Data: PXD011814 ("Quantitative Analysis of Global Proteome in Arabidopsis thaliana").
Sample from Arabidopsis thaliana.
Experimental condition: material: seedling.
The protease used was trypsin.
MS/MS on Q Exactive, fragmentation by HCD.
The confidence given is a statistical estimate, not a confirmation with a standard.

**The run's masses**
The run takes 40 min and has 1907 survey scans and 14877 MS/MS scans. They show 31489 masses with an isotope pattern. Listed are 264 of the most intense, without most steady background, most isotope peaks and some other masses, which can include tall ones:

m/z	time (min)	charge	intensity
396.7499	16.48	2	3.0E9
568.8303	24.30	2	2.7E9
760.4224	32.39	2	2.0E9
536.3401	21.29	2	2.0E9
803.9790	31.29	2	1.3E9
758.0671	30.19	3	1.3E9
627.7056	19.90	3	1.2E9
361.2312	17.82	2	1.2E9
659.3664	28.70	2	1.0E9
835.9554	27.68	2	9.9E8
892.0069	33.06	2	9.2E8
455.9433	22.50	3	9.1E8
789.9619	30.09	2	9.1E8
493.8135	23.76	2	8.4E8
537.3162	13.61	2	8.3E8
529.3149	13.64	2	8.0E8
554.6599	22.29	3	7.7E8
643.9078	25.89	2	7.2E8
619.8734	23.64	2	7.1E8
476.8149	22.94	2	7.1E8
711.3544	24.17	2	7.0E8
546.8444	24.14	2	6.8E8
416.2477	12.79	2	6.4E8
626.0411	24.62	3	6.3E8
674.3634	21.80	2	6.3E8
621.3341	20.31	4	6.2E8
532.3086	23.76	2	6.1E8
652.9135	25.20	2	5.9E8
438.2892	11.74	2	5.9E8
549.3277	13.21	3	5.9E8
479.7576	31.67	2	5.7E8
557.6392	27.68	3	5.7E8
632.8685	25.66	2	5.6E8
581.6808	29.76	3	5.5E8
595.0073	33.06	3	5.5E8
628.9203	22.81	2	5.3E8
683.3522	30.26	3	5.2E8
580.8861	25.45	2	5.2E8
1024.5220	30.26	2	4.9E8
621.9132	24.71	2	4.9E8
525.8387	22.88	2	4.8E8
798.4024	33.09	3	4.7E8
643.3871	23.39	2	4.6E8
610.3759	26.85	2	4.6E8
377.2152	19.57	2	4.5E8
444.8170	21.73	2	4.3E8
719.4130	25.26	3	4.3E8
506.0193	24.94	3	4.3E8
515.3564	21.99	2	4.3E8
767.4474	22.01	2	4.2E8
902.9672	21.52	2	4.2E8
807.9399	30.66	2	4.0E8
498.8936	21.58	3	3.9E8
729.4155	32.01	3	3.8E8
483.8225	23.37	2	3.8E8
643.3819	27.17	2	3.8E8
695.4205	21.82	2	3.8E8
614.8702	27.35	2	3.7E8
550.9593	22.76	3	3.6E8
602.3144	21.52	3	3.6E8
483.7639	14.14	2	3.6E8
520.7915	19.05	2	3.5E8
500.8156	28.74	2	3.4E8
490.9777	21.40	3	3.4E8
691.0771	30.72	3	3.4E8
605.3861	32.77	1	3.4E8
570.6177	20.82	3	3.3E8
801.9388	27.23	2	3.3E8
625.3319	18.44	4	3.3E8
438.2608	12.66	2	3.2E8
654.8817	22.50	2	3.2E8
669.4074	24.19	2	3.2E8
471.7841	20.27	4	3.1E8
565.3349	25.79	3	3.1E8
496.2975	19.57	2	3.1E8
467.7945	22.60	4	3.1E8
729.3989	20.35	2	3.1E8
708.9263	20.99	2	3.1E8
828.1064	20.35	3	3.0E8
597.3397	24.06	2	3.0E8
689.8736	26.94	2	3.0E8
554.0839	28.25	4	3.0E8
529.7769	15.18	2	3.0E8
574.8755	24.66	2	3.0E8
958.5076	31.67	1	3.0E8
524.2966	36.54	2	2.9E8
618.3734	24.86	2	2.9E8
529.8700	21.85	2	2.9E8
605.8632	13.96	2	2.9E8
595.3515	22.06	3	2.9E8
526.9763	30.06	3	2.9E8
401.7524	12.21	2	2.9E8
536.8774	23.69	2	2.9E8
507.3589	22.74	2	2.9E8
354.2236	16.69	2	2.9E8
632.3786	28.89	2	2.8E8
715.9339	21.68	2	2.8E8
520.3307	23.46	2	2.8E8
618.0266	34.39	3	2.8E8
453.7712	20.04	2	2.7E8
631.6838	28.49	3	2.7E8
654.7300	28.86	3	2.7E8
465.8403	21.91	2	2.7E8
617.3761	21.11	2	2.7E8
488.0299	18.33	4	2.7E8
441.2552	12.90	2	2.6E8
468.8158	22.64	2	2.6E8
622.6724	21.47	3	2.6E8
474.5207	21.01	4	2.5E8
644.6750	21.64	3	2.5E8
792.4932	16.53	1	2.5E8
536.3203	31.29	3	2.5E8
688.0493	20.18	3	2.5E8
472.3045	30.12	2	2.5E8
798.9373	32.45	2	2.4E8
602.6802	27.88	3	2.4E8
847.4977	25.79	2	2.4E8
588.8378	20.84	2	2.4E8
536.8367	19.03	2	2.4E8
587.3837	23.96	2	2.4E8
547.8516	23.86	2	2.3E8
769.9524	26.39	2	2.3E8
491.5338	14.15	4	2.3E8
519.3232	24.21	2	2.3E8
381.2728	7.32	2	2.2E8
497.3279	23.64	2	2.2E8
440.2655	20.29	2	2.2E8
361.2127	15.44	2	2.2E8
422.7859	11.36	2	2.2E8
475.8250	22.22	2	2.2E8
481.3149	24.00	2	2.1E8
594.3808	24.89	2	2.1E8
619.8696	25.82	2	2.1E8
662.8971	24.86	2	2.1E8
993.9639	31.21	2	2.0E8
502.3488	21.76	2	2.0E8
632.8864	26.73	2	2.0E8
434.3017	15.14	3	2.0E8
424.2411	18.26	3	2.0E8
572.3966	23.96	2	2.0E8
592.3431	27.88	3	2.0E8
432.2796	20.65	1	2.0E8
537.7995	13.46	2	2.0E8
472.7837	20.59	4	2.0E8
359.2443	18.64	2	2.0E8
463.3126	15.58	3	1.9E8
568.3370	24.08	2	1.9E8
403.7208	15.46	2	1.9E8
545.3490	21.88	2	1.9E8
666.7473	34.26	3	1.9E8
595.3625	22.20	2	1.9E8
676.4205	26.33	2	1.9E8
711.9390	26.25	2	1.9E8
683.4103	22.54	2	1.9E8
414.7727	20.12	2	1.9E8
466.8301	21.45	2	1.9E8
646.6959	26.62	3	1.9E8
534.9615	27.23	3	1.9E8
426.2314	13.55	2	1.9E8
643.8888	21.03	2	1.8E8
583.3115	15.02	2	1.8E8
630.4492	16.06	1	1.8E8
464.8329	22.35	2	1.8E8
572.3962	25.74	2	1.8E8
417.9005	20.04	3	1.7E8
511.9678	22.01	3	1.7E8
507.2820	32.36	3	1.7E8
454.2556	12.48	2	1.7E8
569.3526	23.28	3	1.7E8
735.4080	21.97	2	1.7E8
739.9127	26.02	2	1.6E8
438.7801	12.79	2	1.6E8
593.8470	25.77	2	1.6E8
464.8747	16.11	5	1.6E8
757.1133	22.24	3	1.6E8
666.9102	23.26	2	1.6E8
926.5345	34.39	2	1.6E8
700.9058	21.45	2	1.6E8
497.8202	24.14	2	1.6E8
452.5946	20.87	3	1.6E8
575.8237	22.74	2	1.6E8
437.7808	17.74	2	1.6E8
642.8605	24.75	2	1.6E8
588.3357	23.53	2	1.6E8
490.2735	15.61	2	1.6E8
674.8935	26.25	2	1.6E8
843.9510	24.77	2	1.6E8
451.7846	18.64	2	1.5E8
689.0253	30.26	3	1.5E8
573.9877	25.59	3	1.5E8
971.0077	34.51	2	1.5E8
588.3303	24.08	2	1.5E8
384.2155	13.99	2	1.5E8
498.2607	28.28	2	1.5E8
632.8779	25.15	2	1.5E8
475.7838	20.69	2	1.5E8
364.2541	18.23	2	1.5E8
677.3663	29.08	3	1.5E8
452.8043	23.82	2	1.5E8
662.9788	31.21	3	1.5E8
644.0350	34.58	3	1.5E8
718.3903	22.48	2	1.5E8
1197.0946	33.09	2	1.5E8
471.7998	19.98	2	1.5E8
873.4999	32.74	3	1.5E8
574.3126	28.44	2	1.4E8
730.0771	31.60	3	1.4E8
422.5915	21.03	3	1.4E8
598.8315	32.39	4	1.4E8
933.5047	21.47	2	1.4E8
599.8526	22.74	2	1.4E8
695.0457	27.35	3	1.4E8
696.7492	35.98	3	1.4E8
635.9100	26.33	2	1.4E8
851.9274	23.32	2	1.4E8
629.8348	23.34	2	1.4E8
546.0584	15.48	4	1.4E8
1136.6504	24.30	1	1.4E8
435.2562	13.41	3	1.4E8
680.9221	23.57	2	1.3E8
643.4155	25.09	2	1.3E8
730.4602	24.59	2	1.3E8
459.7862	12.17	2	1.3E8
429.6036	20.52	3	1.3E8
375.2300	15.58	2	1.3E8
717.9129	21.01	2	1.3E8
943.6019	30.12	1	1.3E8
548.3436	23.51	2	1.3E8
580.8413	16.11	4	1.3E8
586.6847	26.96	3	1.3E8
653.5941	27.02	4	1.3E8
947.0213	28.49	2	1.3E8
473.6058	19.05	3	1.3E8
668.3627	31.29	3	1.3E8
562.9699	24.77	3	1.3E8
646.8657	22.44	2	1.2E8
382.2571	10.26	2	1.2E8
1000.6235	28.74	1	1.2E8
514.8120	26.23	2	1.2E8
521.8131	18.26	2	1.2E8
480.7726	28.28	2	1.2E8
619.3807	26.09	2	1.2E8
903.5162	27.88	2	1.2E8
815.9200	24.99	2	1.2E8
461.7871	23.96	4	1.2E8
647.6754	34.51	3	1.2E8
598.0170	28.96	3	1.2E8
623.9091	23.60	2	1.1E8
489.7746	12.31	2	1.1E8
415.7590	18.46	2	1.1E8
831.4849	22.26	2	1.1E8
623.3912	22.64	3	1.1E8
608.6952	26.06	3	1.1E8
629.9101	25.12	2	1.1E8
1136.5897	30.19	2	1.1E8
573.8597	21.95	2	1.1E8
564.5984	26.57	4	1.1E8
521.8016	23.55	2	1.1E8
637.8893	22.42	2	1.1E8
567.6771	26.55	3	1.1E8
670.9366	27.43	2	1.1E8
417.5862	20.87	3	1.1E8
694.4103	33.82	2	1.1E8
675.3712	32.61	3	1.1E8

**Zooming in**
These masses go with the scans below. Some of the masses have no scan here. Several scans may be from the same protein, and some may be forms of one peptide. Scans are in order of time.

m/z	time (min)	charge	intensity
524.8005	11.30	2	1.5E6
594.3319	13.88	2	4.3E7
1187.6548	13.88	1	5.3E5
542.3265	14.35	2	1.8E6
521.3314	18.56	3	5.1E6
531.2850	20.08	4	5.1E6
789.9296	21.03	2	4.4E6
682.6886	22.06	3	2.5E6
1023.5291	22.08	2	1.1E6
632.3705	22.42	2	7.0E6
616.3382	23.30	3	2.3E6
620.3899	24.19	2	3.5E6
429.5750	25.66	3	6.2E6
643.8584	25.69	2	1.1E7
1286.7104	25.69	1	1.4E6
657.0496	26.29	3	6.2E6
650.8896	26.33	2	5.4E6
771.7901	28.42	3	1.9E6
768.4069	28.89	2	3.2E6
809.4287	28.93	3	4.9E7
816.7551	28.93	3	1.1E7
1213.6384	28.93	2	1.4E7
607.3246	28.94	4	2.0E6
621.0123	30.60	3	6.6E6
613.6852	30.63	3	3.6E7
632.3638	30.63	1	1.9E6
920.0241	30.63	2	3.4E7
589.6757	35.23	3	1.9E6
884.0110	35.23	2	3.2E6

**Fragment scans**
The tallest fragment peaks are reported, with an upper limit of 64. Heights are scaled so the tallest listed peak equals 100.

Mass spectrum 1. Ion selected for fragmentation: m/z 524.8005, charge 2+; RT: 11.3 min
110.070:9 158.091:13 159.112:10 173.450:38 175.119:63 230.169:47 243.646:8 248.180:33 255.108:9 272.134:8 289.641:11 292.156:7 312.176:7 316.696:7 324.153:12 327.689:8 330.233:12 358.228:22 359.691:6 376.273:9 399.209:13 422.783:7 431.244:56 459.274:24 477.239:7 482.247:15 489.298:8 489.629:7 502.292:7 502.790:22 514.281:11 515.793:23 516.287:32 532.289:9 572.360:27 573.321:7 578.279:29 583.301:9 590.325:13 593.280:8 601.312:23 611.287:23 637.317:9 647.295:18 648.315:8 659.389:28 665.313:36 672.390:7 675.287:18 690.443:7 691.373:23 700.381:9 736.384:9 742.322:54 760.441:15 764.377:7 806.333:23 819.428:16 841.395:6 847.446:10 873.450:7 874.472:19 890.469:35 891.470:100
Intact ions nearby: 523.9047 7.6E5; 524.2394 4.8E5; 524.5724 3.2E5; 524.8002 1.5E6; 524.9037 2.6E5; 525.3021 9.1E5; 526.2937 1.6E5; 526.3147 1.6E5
Sequences that fit:
  [+229.1629]-QTLSTNR	secure
From: NPL4-like protein 1 (At3g63000, Q9LYC2) (or a close relative)
Peak annotations: 175.119 is y(1) | 477.239 is y(4) | 590.325 is y(5) | 691.373 is y(6) | 358.228 is b(1) | 459.274 is b(2) | 572.360 is b(3) | 659.389 is b(4) | 760.441 is b(5) | 874.472 is b(6) | 158.091 is y(1)-NH3 | 272.134 is y(2)-NH3 | 330.233 is a(1) | 515.793 is parent-H2O 2+ | 516.287 is parent-NH3 2+ | 230.169 is whole tag

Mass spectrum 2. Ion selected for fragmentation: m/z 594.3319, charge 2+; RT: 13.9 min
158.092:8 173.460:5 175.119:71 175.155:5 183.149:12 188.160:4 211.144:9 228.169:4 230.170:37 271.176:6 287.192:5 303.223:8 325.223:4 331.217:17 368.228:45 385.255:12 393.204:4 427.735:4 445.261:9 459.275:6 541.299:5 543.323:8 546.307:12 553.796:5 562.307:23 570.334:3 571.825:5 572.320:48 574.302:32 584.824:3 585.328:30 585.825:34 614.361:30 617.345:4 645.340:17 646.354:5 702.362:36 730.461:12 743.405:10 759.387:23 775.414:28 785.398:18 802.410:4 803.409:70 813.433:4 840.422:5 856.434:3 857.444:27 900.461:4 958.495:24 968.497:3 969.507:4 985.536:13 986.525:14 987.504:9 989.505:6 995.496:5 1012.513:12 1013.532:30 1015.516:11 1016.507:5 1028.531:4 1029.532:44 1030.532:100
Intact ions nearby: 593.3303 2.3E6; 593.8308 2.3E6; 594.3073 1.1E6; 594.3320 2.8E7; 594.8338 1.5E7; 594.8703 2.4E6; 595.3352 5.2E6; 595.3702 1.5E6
Sequences that fit:
  [+229.1629]-TNEAGTPLR	secure
From: Tocopherol cyclase, chloroplastic (VTE1, Q94FY7)
Peak annotations: 175.119 is y(1) | 385.255 is y(3) | 543.323 is y(5) | 614.361 is y(6) | 743.405 is y(7) | 857.444 is y(8) | 331.217 is b(1) | 445.261 is b(2) | 574.302 is b(3) | 645.340 is b(4) | 702.362 is b(5) | 803.409 is b(6) | 900.461 is b(7) | 158.092 is y(1)-NH3 | 271.176 is y(2)-NH3 | 368.228 is y(3)-NH3 | 840.422 is y(8)-NH3 | 785.398 is b(6)-H2O | 303.223 is a(1) | 546.307 is a(3) | 617.345 is a(4) | 775.414 is a(6) | 585.328 is parent-H2O 2+ | 585.825 is parent-NH3 2+ | 183.149 is int PL-CO | 211.144 is int PL | 230.170 is whole tag

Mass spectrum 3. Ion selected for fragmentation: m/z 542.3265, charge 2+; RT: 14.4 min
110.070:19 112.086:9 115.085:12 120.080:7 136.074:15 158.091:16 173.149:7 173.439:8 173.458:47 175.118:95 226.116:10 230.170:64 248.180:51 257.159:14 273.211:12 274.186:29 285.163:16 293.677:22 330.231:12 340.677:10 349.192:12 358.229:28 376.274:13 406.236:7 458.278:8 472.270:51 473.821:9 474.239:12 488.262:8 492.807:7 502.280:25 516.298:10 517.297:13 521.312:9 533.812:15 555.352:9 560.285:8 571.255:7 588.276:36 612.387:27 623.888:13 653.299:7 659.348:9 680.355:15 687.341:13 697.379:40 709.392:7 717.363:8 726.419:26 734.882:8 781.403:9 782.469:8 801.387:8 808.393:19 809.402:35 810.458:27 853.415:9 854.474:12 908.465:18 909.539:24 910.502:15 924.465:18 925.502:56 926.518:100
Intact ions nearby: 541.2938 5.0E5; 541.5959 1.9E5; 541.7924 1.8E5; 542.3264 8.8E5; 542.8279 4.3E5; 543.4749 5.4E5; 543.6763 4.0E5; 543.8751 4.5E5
Sequences that fit:
  [+229.1629]-QNPQLVR	uncertain
From: Ubiquitin receptor RAD23d (RAD23D, Q84L30), if the peptide is right
Peak annotations: 175.118 is y(1) | 274.186 is y(2) | 612.387 is y(5) | 726.419 is y(6) | 358.229 is b(1) | 472.270 is b(2) | 697.379 is b(4) | 810.458 is b(5) | 909.539 is b(6) | 158.091 is y(1)-NH3 | 257.159 is y(2)-NH3 | 709.392 is y(6)-NH3 | 680.355 is b(4)-NH3 | 330.231 is a(1) | 782.469 is a(5) | 533.812 is parent-NH3 2+ | 112.086 is imm(R-NH3) | 230.170 is whole tag

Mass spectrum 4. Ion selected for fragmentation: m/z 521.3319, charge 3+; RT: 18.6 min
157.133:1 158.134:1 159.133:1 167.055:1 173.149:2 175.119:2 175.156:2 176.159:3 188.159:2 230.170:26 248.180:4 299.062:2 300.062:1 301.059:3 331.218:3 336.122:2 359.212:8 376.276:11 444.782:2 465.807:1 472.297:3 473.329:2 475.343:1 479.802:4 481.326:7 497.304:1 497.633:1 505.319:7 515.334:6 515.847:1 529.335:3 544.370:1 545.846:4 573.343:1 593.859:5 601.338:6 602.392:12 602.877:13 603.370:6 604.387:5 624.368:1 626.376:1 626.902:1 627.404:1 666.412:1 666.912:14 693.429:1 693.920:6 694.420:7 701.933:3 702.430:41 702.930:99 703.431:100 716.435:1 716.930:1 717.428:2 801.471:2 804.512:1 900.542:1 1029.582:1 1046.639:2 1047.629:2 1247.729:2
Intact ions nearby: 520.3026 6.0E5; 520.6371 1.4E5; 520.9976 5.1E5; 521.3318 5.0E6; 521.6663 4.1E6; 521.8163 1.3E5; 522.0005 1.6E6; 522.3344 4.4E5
Sequences that fit:
  [+229.1629]-ELEK[+229.1629]VEK[+229.1629]	probable
From: Phosphoethanolamine N-methyltransferase 2 (NMT2, Q944H0)
Peak annotations: 376.276 is y(1) | 505.319 is y(2) | 604.387 is y(3) | 481.326 is y(4) 2+ | 545.846 is y(5) 2+ | 602.392 is y(6) 2+ | 359.212 is b(1) | 472.297 is b(2) | 601.338 is b(3) | 479.802 is b(4) 2+ | 529.335 is b(5) 2+ | 593.859 is b(6) 2+ | 331.218 is a(1) | 573.343 is a(3) | 230.170 is whole tag

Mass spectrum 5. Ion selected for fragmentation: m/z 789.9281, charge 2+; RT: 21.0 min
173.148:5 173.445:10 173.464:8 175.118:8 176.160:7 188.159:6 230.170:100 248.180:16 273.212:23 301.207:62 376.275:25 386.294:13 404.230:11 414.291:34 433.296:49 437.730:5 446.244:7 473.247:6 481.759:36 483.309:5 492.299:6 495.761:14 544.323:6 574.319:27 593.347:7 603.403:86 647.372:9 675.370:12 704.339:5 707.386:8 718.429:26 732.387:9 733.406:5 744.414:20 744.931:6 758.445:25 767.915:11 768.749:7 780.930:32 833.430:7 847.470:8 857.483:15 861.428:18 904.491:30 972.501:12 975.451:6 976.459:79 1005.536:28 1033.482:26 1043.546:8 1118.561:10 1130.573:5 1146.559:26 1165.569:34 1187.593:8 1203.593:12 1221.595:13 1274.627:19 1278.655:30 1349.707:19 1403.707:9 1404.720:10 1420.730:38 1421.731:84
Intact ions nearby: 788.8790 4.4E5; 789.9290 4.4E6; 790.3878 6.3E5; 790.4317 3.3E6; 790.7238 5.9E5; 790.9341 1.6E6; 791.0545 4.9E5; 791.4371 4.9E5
Sequences that fit:
  [+229.1629]-ALC[+57.0215]TGEN[+0.9840]GIGK[+229.1629]	secure
From: Peptidyl-prolyl cis-trans isomerase CYP19-3 (CYP19-3, Q38867)
Peak annotations: 376.275 is y(1) | 433.296 is y(2) | 603.403 is y(4) | 718.429 is y(5) | 847.470 is y(6) | 904.491 is y(7) | 1005.536 is y(8) | 1165.569 is y(9) | 1278.655 is y(10) | 301.207 is b(1) | 414.291 is b(2) | 574.319 is b(3) | 675.370 is b(4) | 732.387 is b(5) | 861.428 is b(6) | 976.459 is b(7) | 1033.482 is b(8) | 1146.559 is b(9) | 1203.593 is b(10) | 273.212 is a(1) | 386.294 is a(2) | 647.372 is a(4) | 780.930 is parent-H2O 2+ | 230.170 is whole tag

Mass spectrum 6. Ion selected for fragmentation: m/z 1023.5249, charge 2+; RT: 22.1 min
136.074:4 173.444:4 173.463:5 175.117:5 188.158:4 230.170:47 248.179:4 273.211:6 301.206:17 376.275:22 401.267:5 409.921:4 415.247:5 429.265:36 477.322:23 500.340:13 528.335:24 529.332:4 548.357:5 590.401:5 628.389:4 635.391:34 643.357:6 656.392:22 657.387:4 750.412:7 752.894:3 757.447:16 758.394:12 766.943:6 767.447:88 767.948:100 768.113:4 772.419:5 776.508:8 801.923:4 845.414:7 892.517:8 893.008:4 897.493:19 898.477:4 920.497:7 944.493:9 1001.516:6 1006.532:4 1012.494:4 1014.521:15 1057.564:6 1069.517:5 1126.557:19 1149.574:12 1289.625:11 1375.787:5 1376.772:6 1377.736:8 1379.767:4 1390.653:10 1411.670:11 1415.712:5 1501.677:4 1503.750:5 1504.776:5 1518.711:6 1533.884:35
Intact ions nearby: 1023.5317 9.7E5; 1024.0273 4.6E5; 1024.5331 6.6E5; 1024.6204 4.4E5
Sequences that fit:
  [+229.1629]-AQVQTYGGDFDSATK[+229.1629]	secure
From: Uncharacterized protein T22P11_180 (T22P11_180, Q9LZ43)
Peak annotations: 376.275 is y(1) | 477.322 is y(2) | 548.357 is y(3) | 635.391 is y(4) | 750.412 is y(5) | 897.493 is y(6) | 1069.517 is y(8) | 1126.557 is y(9) | 1289.625 is y(10) | 1390.653 is y(11) | 1518.711 is y(12) | 301.206 is b(1) | 429.265 is b(2) | 528.335 is b(3) | 656.392 is b(4) | 757.447 is b(5) | 920.497 is b(6) | 1149.574 is b(9) | 1411.670 is b(11) | 1501.677 is y(12)-NH3 | 273.211 is a(1) | 401.267 is a(2) | 500.340 is a(3) | 1014.521 is parent-H2O 2+ | 136.074 is imm(Y) | 230.170 is whole tag

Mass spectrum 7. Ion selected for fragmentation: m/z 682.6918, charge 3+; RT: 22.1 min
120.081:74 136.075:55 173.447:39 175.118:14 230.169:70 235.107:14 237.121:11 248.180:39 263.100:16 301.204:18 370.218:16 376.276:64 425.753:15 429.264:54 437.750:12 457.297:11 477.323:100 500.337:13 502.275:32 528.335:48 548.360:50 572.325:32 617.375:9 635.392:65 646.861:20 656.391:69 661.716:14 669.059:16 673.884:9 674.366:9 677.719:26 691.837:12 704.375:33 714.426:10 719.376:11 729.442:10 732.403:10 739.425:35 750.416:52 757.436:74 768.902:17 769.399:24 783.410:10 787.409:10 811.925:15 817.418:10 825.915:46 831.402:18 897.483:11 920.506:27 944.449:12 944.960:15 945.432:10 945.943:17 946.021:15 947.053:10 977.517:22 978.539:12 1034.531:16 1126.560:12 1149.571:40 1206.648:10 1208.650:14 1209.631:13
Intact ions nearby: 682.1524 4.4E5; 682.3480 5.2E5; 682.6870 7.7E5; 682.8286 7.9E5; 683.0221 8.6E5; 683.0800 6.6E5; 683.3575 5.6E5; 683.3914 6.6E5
The same neutral mass as scan 6, at another charge and at about the same time. The peaks in common include that scan's b(9), y(1), y(2), y(3), y(4), y(5), y(6) and y(9).
Sequences that fit:
  [+229.1629]-AQVQTYGGDFDSATK[+229.1629]	secure
From: Uncharacterized protein T22P11_180 (T22P11_180, Q9LZ43)
Peak annotations: 376.276 is y(1) | 477.323 is y(2) | 548.360 is y(3) | 635.392 is y(4) | 750.416 is y(5) | 897.483 is y(6) | 1126.560 is y(9) | 301.204 is b(1) | 429.264 is b(2) | 528.335 is b(3) | 656.391 is b(4) | 757.436 is b(5) | 920.506 is b(6) | 977.517 is b(7) | 1034.531 is b(8) | 1149.571 is b(9) | 617.375 is y(4)-H2O | 732.403 is y(5)-H2O | 739.425 is b(5)-H2O | 500.337 is a(3) | 729.442 is a(5) | 235.107 is int DF-CO | 263.100 is int DF | 120.081 is imm(F) | 136.075 is imm(Y) | 230.169 is whole tag

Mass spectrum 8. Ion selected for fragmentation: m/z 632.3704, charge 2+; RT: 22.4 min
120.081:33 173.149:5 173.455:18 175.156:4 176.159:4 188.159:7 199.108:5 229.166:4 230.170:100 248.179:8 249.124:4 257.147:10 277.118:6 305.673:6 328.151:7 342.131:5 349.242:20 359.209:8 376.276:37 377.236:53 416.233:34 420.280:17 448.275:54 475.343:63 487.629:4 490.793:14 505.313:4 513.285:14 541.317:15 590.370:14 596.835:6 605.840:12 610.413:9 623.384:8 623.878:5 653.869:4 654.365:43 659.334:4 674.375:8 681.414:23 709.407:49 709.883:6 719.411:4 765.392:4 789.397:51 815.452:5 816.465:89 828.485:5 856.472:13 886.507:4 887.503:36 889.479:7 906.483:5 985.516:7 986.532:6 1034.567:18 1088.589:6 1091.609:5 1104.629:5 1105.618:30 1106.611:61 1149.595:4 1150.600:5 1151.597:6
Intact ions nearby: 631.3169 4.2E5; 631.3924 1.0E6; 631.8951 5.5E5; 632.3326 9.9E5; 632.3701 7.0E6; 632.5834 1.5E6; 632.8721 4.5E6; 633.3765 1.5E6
Sequences that fit:
  [+229.1629]-FAPEDVK[+229.1629]	secure
From: T21P5.25 protein (T21P5.25, Q9SRN7)
Peak annotations: 376.276 is y(1) | 475.343 is y(2) | 590.370 is y(3) | 719.411 is y(4) | 816.465 is y(5) | 887.503 is y(6) | 377.236 is b(1) | 448.275 is b(2) | 674.375 is b(4) | 789.397 is b(5) | 349.242 is a(1) | 420.280 is a(2) | 342.131 is int PED | 120.081 is imm(F) | 230.170 is whole tag

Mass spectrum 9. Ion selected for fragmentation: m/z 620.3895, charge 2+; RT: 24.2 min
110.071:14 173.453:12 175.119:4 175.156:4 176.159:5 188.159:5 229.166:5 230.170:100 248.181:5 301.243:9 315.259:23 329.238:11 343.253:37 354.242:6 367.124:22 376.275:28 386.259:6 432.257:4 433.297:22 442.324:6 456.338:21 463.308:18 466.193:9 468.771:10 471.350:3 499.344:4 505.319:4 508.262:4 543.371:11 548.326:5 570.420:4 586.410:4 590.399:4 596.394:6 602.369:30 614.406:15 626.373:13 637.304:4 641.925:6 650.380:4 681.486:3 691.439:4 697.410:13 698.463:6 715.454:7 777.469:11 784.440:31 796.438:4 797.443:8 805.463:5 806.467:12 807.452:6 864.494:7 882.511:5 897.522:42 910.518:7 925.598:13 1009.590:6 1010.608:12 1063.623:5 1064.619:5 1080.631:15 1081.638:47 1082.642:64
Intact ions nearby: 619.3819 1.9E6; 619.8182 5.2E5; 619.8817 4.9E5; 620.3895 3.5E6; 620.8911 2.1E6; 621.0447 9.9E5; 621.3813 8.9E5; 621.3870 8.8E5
Sequences that fit:
  [+229.1629]-LISAYSK[+229.1629]	favoured
  [+229.1629]-ILSAYSK[+229.1629]	outside chance
  [+229.1629]-LLSAYSK[+229.1629]	outside chance
From: Pentatricopeptide repeat-containing protein At3g49740 (PCMP-E84, Q9M2Y4) (or a close relative)
Peak annotations for the first candidate: 376.275 is y(1) | 463.308 is y(2) | 626.373 is y(3) | 697.410 is y(4) | 784.440 is y(5) | 897.522 is y(6) | 343.253 is b(1) | 456.338 is b(2) | 543.371 is b(3) | 614.406 is b(4) | 777.469 is b(5) | 864.494 is b(6) | 596.394 is b(4)-H2O | 315.259 is a(1) | 586.410 is a(4) | 230.170 is whole tag

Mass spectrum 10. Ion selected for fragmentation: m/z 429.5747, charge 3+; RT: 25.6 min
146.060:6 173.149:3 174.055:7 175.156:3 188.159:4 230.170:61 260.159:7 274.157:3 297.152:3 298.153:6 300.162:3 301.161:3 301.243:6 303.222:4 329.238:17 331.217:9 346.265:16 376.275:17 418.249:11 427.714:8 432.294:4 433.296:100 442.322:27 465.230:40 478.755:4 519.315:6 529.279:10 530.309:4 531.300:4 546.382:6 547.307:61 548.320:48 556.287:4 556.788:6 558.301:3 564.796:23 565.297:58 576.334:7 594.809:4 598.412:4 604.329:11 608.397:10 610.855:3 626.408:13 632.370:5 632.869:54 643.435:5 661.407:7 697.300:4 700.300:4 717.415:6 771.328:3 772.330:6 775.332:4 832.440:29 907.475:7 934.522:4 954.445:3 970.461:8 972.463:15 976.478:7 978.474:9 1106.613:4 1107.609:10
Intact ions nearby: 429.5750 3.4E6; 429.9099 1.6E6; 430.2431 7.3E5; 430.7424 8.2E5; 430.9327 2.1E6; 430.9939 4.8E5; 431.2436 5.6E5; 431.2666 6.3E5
Sequences that fit:
  [+229.1629]-TSWLDGK[+229.1629] with a sodium ion in place of a proton (+21.982 Da) (unlocalised)	probable
From: Peptidyl-prolyl cis-trans isomerase CYP19-3 (CYP19-3, Q38867) (or a close relative)
Peak annotations: 376.275 is y(1) | 433.296 is y(2) | 478.755 is y(6) 2+ | 331.217 is b(1) | 418.249 is b(2) | 604.329 is b(3) | 717.415 is b(4) | 303.222 is a(1) | 576.334 is a(3) | 230.170 is whole tag

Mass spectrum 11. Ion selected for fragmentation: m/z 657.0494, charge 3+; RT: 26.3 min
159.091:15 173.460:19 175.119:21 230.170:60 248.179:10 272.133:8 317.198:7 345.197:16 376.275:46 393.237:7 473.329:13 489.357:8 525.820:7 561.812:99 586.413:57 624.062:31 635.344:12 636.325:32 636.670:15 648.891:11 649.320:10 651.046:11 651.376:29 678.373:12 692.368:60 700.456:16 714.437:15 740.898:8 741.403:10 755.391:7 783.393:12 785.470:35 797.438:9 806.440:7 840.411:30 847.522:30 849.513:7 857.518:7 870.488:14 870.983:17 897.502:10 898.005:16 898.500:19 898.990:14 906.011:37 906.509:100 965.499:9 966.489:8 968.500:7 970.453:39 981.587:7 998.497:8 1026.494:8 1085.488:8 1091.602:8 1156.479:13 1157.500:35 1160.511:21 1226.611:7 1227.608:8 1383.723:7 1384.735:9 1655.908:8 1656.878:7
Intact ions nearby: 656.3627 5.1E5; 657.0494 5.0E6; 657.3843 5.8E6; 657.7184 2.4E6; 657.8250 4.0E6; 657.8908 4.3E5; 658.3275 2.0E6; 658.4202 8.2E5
Sequences that fit:
  [+229.1629]-SGFK[+229.1629]EDFNPLK[+229.1629]	secure
From: Threonine synthase 2, chloroplastic (TS2, Q9SSP5)
Peak annotations: 376.275 is y(1) | 489.357 is y(2) | 586.413 is y(3) | 700.456 is y(4) | 847.522 is y(5) | 1091.602 is y(7) | 317.198 is b(1) | 561.812 is b(6) 2+ | 635.344 is b(7) 2+ | 1383.723 is b(8) | 692.368 is b(8) 2+ | 740.898 is b(9) 2+ | 797.438 is b(10) 2+ | 651.046 is parent-H2O 3+ | 651.376 is parent-NH3 3+ | 230.170 is whole tag | 741.403 is b(9) 2+ 13C | 1384.735 is b(8) 13C

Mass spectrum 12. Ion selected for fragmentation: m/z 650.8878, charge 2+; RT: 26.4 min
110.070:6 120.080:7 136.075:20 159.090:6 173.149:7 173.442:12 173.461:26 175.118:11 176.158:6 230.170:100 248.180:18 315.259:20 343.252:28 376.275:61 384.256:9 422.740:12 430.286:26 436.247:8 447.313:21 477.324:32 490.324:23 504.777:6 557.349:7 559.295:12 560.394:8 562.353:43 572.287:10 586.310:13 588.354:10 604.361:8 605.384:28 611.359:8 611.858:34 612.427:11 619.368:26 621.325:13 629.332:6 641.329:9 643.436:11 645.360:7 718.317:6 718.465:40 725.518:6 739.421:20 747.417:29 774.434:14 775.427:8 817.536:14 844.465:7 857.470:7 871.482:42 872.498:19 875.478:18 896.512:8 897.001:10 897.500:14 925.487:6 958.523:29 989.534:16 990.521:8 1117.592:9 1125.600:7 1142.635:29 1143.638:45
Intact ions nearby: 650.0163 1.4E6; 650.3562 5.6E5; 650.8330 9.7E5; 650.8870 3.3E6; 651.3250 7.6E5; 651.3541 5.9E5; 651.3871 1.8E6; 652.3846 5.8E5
Sequences that fit:
  [+229.1629]-ISPPDWK[+229.1629]	favoured
From: NusB/RsmB/TIM44 domain-containing protein (At4g26370, A0A654FSY8), if the peptide is right
Peak annotations: 376.275 is y(1) | 562.353 is y(2) | 774.434 is y(4) | 871.482 is y(5) | 436.247 is y(5) 2+ | 958.523 is y(6) | 343.252 is b(1) | 430.286 is b(2) | 739.421 is b(5) | 925.487 is b(6) | 315.259 is a(1) | 897.500 is a(6) | 159.090 is imm(W) | 230.170 is whole tag

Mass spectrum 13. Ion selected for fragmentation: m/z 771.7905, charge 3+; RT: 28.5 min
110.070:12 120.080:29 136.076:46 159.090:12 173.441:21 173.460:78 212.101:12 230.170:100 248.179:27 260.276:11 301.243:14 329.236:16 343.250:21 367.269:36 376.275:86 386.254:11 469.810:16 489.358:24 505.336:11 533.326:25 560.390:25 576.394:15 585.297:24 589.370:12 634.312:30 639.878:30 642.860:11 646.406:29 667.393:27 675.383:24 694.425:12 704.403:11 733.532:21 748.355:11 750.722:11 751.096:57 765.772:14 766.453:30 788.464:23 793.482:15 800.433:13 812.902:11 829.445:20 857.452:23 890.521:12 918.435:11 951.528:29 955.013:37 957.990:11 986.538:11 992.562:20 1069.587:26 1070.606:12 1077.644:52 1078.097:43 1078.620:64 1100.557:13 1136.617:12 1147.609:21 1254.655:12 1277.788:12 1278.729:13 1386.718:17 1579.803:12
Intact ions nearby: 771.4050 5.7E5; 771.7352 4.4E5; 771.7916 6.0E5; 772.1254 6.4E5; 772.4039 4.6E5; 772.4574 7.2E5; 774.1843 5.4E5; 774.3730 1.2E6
Sequences that fit:
  [+229.1629]-VGFIFNQTVTQDK[+229.1629]K[+229.1629] selected as M+1	secure
From: NPL4-like protein 1 (At3g63000, Q9LYC2)
Peak annotations: 376.275 is y(1) | 733.532 is y(2) | 367.269 is y(2) 2+ | 1077.644 is y(5) | 1277.788 is y(7) | 890.521 is y(11) 2+ | 992.562 is y(13) 2+ | 329.236 is b(1) | 386.254 is b(2) | 533.326 is b(3) | 646.406 is b(4) | 793.482 is b(5) | 1136.617 is b(8) | 1579.803 is b(12) | 694.425 is y(8)-H2O 2+ | 301.243 is a(1) | 505.336 is a(3) | 765.772 is parent-NH3 3+ | 120.080 is imm(F) | 230.170 is whole tag

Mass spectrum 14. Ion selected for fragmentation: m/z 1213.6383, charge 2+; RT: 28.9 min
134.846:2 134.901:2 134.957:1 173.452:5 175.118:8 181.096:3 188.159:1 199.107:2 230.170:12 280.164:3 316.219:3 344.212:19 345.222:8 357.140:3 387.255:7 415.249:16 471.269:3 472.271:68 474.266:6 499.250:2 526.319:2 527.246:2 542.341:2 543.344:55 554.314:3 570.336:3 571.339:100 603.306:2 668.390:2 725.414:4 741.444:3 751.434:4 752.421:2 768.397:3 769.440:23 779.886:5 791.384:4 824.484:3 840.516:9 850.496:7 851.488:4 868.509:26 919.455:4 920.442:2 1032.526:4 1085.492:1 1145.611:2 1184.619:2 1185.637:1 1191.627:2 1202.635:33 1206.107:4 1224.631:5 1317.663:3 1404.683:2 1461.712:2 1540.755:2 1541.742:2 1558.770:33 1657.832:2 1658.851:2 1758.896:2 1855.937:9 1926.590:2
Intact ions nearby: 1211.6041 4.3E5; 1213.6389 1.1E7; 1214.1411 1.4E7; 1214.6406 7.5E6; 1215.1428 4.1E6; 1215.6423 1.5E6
Sequences that fit:
  [+229.1629]-NAGVPTVPGSDGLLQSTEEAVR	secure
From: Biotin carboxylase, chloroplastic (CAC2, O04983)
Peak annotations: 175.118 is y(1) | 345.222 is y(3) | 474.266 is y(4) | 603.306 is y(5) | 791.384 is y(7) | 919.455 is y(8) | 1032.526 is y(9) | 1145.611 is y(10) | 1202.635 is y(11) | 1317.663 is y(12) | 1404.683 is y(13) | 1461.712 is y(14) | 1558.770 is y(15) | 779.886 is y(15) 2+ | 1657.832 is y(16) | 1758.896 is y(17) | 1855.937 is y(18) | 344.212 is b(1) | 415.249 is b(2) | 472.271 is b(3) | 571.339 is b(4) | 668.390 is b(5) | 769.440 is b(6) | 868.509 is b(7) | 1224.631 is b(11) | 1184.619 is y(11)-H2O | 1540.755 is y(15)-H2O | 1541.742 is y(15)-NH3 | 554.314 is b(4)-NH3 | 751.434 is b(6)-H2O | 752.421 is b(6)-NH3 | 850.496 is b(7)-H2O | 851.488 is b(7)-NH3 | 316.219 is a(1) | 387.255 is a(2) | 543.344 is a(4) | 741.444 is a(6) | 840.516 is a(7) | 181.096 is int PT-H2O | 199.107 is int PT | 357.140 is int PGSD | 527.246 is int PGSDGL | 230.170 is whole tag

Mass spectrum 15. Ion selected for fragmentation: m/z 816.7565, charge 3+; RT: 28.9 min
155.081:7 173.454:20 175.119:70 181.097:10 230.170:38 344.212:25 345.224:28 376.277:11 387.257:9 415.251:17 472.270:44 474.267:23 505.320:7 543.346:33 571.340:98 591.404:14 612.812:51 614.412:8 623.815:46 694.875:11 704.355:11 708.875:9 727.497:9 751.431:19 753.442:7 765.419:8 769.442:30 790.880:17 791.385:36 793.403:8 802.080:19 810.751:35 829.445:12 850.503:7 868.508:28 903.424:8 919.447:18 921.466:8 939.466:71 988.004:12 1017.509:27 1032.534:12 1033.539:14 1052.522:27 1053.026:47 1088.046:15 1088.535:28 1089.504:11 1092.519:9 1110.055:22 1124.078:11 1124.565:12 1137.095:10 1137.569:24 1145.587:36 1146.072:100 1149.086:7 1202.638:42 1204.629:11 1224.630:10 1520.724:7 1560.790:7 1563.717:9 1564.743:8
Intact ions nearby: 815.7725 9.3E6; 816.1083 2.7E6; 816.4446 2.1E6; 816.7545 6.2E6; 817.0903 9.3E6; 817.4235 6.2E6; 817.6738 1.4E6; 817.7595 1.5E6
Compared with scan 14, this peptide measures about 21.99 Da heavier. Shared peaks include scan 14's b(7), y(1), y(3), y(4), y(7), y(8), y(9) and y(11). Shifted by that mass, divided by the ion's charge: that scan's y(15) 2+ to 790.880.
Sequences that fit:
  [+229.1629]-NAGVPTVPGSDGLLQSTEEAVR with a sodium ion in place of a proton (+21.982 Da) (unlocalised)	probable
From: Biotin carboxylase, chloroplastic (CAC2, O04983)
Peak annotations: 175.119 is y(1) | 345.224 is y(3) | 474.267 is y(4) | 704.355 is y(6) | 791.385 is y(7) | 919.447 is y(8) | 1032.534 is y(9) | 1202.638 is y(11) | 790.880 is y(15) 2+ | 939.466 is y(18) 2+ | 1017.509 is y(20) 2+ | 1053.026 is y(21) 2+ | 344.212 is b(1) | 415.251 is b(2) | 472.270 is b(3) | 571.340 is b(4) | 769.442 is b(6) | 868.508 is b(7) | 1563.717 is y(15)-NH3 | 751.431 is b(6)-H2O | 850.503 is b(7)-H2O | 387.257 is a(2) | 543.346 is a(4) | 810.751 is parent-H2O 3+ | 1224.630 is parent 2+ | 155.081 is int PG | 230.170 is whole tag | 1033.539 is y(9) 13C

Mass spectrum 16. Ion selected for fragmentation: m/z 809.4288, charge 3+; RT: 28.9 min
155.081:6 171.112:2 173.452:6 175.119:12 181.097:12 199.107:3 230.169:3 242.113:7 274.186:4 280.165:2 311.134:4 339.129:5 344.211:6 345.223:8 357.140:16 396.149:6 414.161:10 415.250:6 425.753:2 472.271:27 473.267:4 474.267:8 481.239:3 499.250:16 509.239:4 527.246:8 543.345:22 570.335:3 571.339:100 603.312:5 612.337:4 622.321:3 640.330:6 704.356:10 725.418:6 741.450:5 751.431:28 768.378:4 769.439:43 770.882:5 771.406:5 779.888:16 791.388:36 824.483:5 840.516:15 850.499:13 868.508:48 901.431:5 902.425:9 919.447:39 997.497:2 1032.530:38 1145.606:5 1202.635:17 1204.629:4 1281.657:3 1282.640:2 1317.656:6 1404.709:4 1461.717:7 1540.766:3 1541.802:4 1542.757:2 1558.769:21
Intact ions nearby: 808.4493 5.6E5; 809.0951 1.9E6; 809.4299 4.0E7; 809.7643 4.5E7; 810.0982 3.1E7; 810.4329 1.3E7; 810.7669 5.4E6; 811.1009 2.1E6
The same neutral mass as scan 14, at another charge and at about the same time. Recurring here: scan 14's y(8), y(9), y(10), y(11), y(12), y(14), y(15) and y(15) 2+.
Sequences that fit:
  [+229.1629]-NAGVPTVPGSDGLLQSTEEAVR	secure
From: Biotin carboxylase, chloroplastic (CAC2, O04983)
Peak annotations: 175.119 is y(1) | 274.186 is y(2) | 345.223 is y(3) | 474.267 is y(4) | 603.312 is y(5) | 704.356 is y(6) | 791.388 is y(7) | 919.447 is y(8) | 1032.530 is y(9) | 1145.606 is y(10) | 1202.635 is y(11) | 1317.656 is y(12) | 1461.717 is y(14) | 1558.769 is y(15) | 779.888 is y(15) 2+ | 344.211 is b(1) | 415.250 is b(2) | 472.271 is b(3) | 571.339 is b(4) | 769.439 is b(6) | 868.508 is b(7) | 1281.657 is b(12) | 901.431 is y(8)-H2O | 902.425 is y(8)-NH3 | 1540.766 is y(15)-H2O | 770.882 is y(15)-H2O 2+ | 751.431 is b(6)-H2O | 850.499 is b(7)-H2O | 543.345 is a(4) | 840.516 is a(7) | 155.081 is int PG | 171.112 is int GL | 181.097 is int PT-H2O | 199.107 is int PT | 242.113 is int PGS | 357.140 is int PGSD | 414.161 is int PGSDG | 527.246 is int PGSDGL | 230.169 is whole tag

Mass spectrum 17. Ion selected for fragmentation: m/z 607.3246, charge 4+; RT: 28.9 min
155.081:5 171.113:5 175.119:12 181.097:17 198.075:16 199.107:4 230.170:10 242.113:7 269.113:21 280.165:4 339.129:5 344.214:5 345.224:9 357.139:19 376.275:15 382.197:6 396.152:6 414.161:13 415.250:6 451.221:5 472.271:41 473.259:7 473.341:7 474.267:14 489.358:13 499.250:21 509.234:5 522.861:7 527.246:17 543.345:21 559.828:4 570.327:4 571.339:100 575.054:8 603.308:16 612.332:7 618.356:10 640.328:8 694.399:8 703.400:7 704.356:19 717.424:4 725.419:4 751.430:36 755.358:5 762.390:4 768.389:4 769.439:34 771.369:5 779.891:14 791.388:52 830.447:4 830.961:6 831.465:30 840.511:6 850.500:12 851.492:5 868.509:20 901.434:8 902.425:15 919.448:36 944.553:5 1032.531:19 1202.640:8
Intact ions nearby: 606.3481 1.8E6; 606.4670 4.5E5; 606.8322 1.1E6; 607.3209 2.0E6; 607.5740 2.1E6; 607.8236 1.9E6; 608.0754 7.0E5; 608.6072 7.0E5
Same neutral mass as scan 16, in a different charge state and at about the same time. The peaks in common include that scan's y(4), y(5), y(6), y(7), y(8), y(9), y(11) and y(15) 2+.
Sequences that fit:
  [+229.1629]-NAGVPTVPGSDGLLQSTEEAVR	secure
From: Biotin carboxylase, chloroplastic (CAC2, O04983)
Peak annotations: 175.119 is y(1) | 345.224 is y(3) | 474.267 is y(4) | 603.308 is y(5) | 704.356 is y(6) | 791.388 is y(7) | 919.448 is y(8) | 1032.531 is y(9) | 1202.640 is y(11) | 779.891 is y(15) 2+ | 344.214 is b(1) | 415.250 is b(2) | 472.271 is b(3) | 571.339 is b(4) | 769.439 is b(6) | 868.509 is b(7) | 901.434 is y(8)-H2O | 902.425 is y(8)-NH3 | 451.221 is y(8)-H2O 2+ | 771.369 is y(15)-NH3 2+ | 751.430 is b(6)-H2O | 850.500 is b(7)-H2O | 543.345 is a(4) | 840.511 is a(7) | 155.081 is int PG | 171.113 is int GL | 181.097 is int PT-H2O | 199.107 is int PT | 242.113 is int PGS | 357.139 is int PGSD | 414.161 is int PGSDG | 527.246 is int PGSDGL | 230.170 is whole tag

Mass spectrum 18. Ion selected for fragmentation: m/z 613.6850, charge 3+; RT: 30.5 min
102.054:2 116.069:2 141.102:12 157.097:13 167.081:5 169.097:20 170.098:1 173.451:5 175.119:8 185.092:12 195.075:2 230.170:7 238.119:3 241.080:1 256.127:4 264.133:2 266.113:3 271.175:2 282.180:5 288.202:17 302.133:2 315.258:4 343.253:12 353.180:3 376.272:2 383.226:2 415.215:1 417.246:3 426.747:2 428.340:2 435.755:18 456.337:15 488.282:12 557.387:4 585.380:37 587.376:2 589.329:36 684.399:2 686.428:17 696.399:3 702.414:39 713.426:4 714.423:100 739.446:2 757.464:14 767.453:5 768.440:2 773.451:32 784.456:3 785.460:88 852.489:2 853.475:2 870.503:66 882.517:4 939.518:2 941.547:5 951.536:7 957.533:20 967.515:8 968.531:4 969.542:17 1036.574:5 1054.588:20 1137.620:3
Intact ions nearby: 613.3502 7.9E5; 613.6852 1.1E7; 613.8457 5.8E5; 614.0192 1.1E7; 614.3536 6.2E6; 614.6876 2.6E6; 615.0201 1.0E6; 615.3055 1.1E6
Sequences that fit:
  [+229.1629]-LLEEAPSPALTAELR	secure
From: Biotin carboxylase, chloroplastic (CAC2, O04983)
Peak annotations: 175.119 is y(1) | 288.202 is y(2) | 417.246 is y(3) | 488.282 is y(4) | 589.329 is y(5) | 702.414 is y(6) | 773.451 is y(7) | 870.503 is y(8) | 435.755 is y(8) 2+ | 957.533 is y(9) | 1054.588 is y(10) | 343.253 is b(1) | 456.337 is b(2) | 585.380 is b(3) | 714.423 is b(4) | 785.460 is b(5) | 882.517 is b(6) | 969.542 is b(7) | 271.175 is y(2)-NH3 | 684.399 is y(6)-H2O | 852.489 is y(8)-H2O | 853.475 is y(8)-NH3 | 426.747 is y(8)-H2O 2+ | 939.518 is y(9)-H2O | 1036.574 is y(10)-H2O | 767.453 is b(5)-H2O | 951.536 is b(7)-H2O | 315.258 is a(1) | 428.340 is a(2) | 557.387 is a(3) | 686.428 is a(4) | 757.464 is a(5) | 941.547 is a(7) | 141.102 is int AP-CO | 157.097 is int PS-CO | 167.081 is int PS-H2O | 169.097 is int AP | 185.092 is int PS | 238.119 is int APS-H2O | 256.127 is int APS | 282.180 is int PAL | 302.133 is int TAE | 353.180 is int APSP | 383.226 is int PALT | 415.215 is int LTAE | 102.054 is imm(E) | 230.170 is whole tag | 170.098 is int AP 13C

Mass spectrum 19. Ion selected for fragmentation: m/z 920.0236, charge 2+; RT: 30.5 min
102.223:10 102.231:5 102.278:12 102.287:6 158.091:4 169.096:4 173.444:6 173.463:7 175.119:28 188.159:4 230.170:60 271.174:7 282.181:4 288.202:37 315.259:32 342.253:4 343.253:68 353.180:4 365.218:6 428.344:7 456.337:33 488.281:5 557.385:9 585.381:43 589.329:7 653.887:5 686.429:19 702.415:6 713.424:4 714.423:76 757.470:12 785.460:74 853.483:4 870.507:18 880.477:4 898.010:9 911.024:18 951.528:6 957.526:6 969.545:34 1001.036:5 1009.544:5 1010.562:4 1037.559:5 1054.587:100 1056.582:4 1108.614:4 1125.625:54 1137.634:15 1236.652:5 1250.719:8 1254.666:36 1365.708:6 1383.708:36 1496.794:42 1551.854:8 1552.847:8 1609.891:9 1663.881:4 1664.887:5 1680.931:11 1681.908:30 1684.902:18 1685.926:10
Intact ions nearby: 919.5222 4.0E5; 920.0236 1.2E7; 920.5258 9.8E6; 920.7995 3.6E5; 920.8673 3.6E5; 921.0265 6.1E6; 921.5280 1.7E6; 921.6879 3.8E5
The same neutral mass as scan 18, at another charge and at about the same time. Recurring here: scan 18's y(1), y(2), y(4), y(5), y(6), y(8), y(9) and y(10).
Sequences that fit:
  [+229.1629]-LLEEAPSPALTAELR	secure
From: Biotin carboxylase, chloroplastic (CAC2, O04983)
Peak annotations: 175.119 is y(1) | 288.202 is y(2) | 488.281 is y(4) | 589.329 is y(5) | 702.415 is y(6) | 870.507 is y(8) | 957.526 is y(9) | 1054.587 is y(10) | 1125.625 is y(11) | 1254.666 is y(12) | 1383.708 is y(13) | 1496.794 is y(14) | 343.253 is b(1) | 456.337 is b(2) | 585.381 is b(3) | 714.423 is b(4) | 785.460 is b(5) | 969.545 is b(7) | 1137.634 is b(9) | 1250.719 is b(10) | 1551.854 is b(13) | 158.091 is y(1)-NH3 | 271.174 is y(2)-NH3 | 853.483 is y(8)-NH3 | 1037.559 is y(10)-NH3 | 1236.652 is y(12)-H2O | 1365.708 is y(13)-H2O | 951.528 is b(7)-H2O | 315.259 is a(1) | 428.344 is a(2) | 557.385 is a(3) | 686.429 is a(4) | 911.024 is parent-H2O 2+ | 169.096 is int AP | 282.181 is int PAL | 353.180 is int APSP | 230.170 is whole tag | 1552.847 is b(13) 13C

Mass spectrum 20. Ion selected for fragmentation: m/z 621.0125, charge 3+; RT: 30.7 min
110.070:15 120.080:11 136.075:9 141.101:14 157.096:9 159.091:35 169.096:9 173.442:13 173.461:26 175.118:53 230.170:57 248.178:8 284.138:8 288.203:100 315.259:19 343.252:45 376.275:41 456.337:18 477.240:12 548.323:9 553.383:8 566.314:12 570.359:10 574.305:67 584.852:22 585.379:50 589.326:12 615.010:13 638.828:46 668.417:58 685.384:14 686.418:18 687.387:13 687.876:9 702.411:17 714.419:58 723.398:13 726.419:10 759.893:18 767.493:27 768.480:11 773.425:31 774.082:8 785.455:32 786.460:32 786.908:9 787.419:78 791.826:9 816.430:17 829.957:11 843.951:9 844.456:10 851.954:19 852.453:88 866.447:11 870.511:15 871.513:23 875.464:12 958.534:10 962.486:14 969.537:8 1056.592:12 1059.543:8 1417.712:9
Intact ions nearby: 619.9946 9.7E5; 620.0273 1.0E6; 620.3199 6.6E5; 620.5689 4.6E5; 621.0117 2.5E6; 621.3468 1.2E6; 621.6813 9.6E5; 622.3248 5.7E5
Sequences that fit: no peptide assigned

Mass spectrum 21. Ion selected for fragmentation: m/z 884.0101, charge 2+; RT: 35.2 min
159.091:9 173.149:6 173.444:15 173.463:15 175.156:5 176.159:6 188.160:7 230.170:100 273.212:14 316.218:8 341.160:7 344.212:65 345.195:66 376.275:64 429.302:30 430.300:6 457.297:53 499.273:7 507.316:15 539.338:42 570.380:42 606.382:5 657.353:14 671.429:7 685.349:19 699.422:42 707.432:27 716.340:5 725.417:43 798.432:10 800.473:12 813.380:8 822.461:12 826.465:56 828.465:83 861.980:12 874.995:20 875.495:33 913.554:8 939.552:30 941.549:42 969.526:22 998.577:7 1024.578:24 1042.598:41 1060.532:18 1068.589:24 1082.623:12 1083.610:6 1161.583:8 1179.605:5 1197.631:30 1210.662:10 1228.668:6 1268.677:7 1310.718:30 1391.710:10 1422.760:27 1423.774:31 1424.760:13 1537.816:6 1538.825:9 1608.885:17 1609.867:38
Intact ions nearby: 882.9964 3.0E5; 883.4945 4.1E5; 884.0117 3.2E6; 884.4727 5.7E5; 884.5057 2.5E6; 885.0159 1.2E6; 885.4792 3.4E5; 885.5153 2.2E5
Sequences that fit:
  [+229.1629]-NILEEITWYK[+229.1629]	secure
From: Indole-3-glycerol phosphate synthase, chloroplastic (IGPS, P49572)
Peak annotations: 376.275 is y(1) | 539.338 is y(2) | 725.417 is y(3) | 826.465 is y(4) | 939.552 is y(5) | 1068.589 is y(6) | 1197.631 is y(7) | 1310.718 is y(8) | 344.212 is b(1) | 457.297 is b(2) | 570.380 is b(3) | 699.422 is b(4) | 828.465 is b(5) | 941.549 is b(6) | 1042.598 is b(7) | 1228.668 is b(8) | 1024.578 is b(7)-H2O | 1210.662 is b(8)-H2O | 316.218 is a(1) | 429.302 is a(2) | 671.429 is a(4) | 800.473 is a(5) | 913.554 is a(6) | 874.995 is parent-H2O 2+ | 875.495 is parent-NH3 2+ | 159.091 is imm(W) | 230.170 is whole tag
Probably mixed in: [+229.1629]-DPGWIFDTVMK[+229.1629] (2+, m/z 883.98): 499.273 is b(3) | 507.316 is y(2) | 606.382 is y(3) | 685.349 is b(4) | 707.432 is y(4) | 798.432 is b(5) | 822.461 is y(5) | 969.526 is y(6) | 1060.532 is b(7) | 1422.760 is y(10)

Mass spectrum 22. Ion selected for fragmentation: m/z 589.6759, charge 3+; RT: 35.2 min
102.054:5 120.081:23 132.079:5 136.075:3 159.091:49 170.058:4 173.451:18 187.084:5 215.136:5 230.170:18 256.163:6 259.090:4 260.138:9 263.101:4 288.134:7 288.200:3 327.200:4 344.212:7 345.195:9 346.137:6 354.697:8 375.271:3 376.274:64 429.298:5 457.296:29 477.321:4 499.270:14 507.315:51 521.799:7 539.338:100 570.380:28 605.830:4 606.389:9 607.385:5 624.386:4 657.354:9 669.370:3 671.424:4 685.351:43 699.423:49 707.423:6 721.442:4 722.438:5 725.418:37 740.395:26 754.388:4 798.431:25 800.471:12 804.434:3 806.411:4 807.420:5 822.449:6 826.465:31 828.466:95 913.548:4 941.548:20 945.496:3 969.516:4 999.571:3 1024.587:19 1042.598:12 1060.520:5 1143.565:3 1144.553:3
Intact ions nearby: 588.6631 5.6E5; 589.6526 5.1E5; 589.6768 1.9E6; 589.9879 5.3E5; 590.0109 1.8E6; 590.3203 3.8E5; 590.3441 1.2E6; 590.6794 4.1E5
Same neutral mass as scan 21, in a different charge state and at about the same time. The peaks in common include that scan's b(4), b(5), b(6), b(7), y(1), y(2), y(3) and y(4).
Sequences that fit:
  [+229.1629]-NILEEITWYK[+229.1629]	secure
From: Indole-3-glycerol phosphate synthase, chloroplastic (IGPS, P49572)
Peak annotations: 376.274 is y(1) | 539.338 is y(2) | 725.418 is y(3) | 826.465 is y(4) | 344.212 is b(1) | 457.296 is b(2) | 570.380 is b(3) | 699.423 is b(4) | 828.466 is b(5) | 941.548 is b(6) | 1042.598 is b(7) | 354.697 is y(3)-NH3 2+ | 1024.587 is b(7)-H2O | 429.298 is a(2) | 671.424 is a(4) | 800.471 is a(5) | 913.548 is a(6) | 215.136 is int IT | 259.090 is int EE | 260.138 is int TW-CO | 288.134 is int TW | 102.054 is imm(E) | 136.075 is imm(Y) | 159.091 is imm(W) | 230.170 is whole tag

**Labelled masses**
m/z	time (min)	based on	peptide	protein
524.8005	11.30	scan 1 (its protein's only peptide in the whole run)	[+229.1629]-QTLSTNR	At3g63000 (or a close relative) (rests on one peptide)
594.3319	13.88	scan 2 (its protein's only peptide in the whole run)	[+229.1629]-TNEAGTPLR	VTE1 (rests on one peptide)
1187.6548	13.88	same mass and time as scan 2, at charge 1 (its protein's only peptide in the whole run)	[+229.1629]-TNEAGTPLR	VTE1 (rests on one peptide)
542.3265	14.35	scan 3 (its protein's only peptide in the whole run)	[+229.1629]-QNPQLVR (uncertain)	RAD23D, if the peptide is right (rests on one peptide)
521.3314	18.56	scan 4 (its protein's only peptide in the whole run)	[+229.1629]-ELEK[+229.1629]VEK[+229.1629]	NMT2 (rests on one peptide)
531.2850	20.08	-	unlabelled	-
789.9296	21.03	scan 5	[+229.1629]-ALC[+57.0215]TGEN[+0.9840]GIGK[+229.1629]	CYP19-3
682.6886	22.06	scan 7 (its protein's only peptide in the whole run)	[+229.1629]-AQVQTYGGDFDSATK[+229.1629]	Uncharacterized protein T22P11_180 (Q9LZ43) (rests on one peptide)
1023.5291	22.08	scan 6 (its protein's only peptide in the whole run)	[+229.1629]-AQVQTYGGDFDSATK[+229.1629]	Uncharacterized protein T22P11_180 (Q9LZ43) (rests on one peptide)
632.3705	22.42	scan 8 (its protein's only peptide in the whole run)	[+229.1629]-FAPEDVK[+229.1629]	T21P5.25 (rests on one peptide)
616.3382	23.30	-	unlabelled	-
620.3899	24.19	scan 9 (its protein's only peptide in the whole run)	[+229.1629]-LISAYSK[+229.1629] (I or L uncertain)	PCMP-E84 (or a close relative) (rests on one peptide)
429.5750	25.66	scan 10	[+229.1629]-TSWLDGK[+229.1629] with a sodium ion in place of a proton (+21.982 Da) (unlocalised)	CYP19-3 (or a close relative)
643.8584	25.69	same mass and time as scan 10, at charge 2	[+229.1629]-TSWLDGK[+229.1629] with a sodium ion in place of a proton (+21.982 Da); the site is not settled	CYP19-3 (or a close relative)
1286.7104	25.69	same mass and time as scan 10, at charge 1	[+229.1629]-TSWLDGK[+229.1629], carrying a sodium ion in place of a proton (+21.982 Da) at an undetermined site	CYP19-3 (or a close relative)
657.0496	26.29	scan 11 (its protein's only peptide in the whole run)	[+229.1629]-SGFK[+229.1629]EDFNPLK[+229.1629]	TS2 (rests on one peptide)
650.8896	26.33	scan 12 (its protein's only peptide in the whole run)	[+229.1629]-ISPPDWK[+229.1629] (uncertain)	NusB/RsmB/TIM44 domain-containing protein (A0A654FSY8), if the peptide is right (rests on one peptide)
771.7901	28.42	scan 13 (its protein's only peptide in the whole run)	[+229.1629]-VGFIFNQTVTQDK[+229.1629]K[+229.1629] selected as M+1	At3g63000 (rests on one peptide)
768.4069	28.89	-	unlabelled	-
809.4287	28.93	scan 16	[+229.1629]-NAGVPTVPGSDGLLQSTEEAVR	CAC2
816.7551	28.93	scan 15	[+229.1629]-NAGVPTVPGSDGLLQSTEEAVR with a sodium ion in place of a proton (+21.982 Da); the site is not settled	CAC2
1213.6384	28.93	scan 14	[+229.1629]-NAGVPTVPGSDGLLQSTEEAVR	CAC2
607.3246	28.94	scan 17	[+229.1629]-NAGVPTVPGSDGLLQSTEEAVR	CAC2
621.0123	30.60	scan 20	unlabelled	-
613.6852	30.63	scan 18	[+229.1629]-LLEEAPSPALTAELR	CAC2
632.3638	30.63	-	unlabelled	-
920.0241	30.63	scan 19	[+229.1629]-LLEEAPSPALTAELR	CAC2
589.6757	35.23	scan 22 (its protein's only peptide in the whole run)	[+229.1629]-NILEEITWYK[+229.1629]	IGPS (rests on one peptide)
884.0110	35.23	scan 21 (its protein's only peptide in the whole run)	[+229.1629]-NILEEITWYK[+229.1629]	IGPS (rests on one peptide)

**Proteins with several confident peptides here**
- Scans 1 and 13: 2 peptides of NPL4-like protein 1 (At3g63000, Q9LYC2). These scans cover residues 42-48 and 211-224 of its 413 residues. 1 of the peptides could also come from a close relative.
- Scans 5 and 10: 2 peptides of Peptidyl-prolyl cis-trans isomerase CYP19-3 (CYP19-3, Q38867). These scans cover residues 38-48 and 126-132 of its 176 residues. 1 of the peptides could also come from a close relative.
- Scans 14, 15, 16, 17, 18 and 19: 2 peptides of Biotin carboxylase, chloroplastic (CAC2, O04983). These scans cover residues 197-218 and 310-324 of its 537 residues.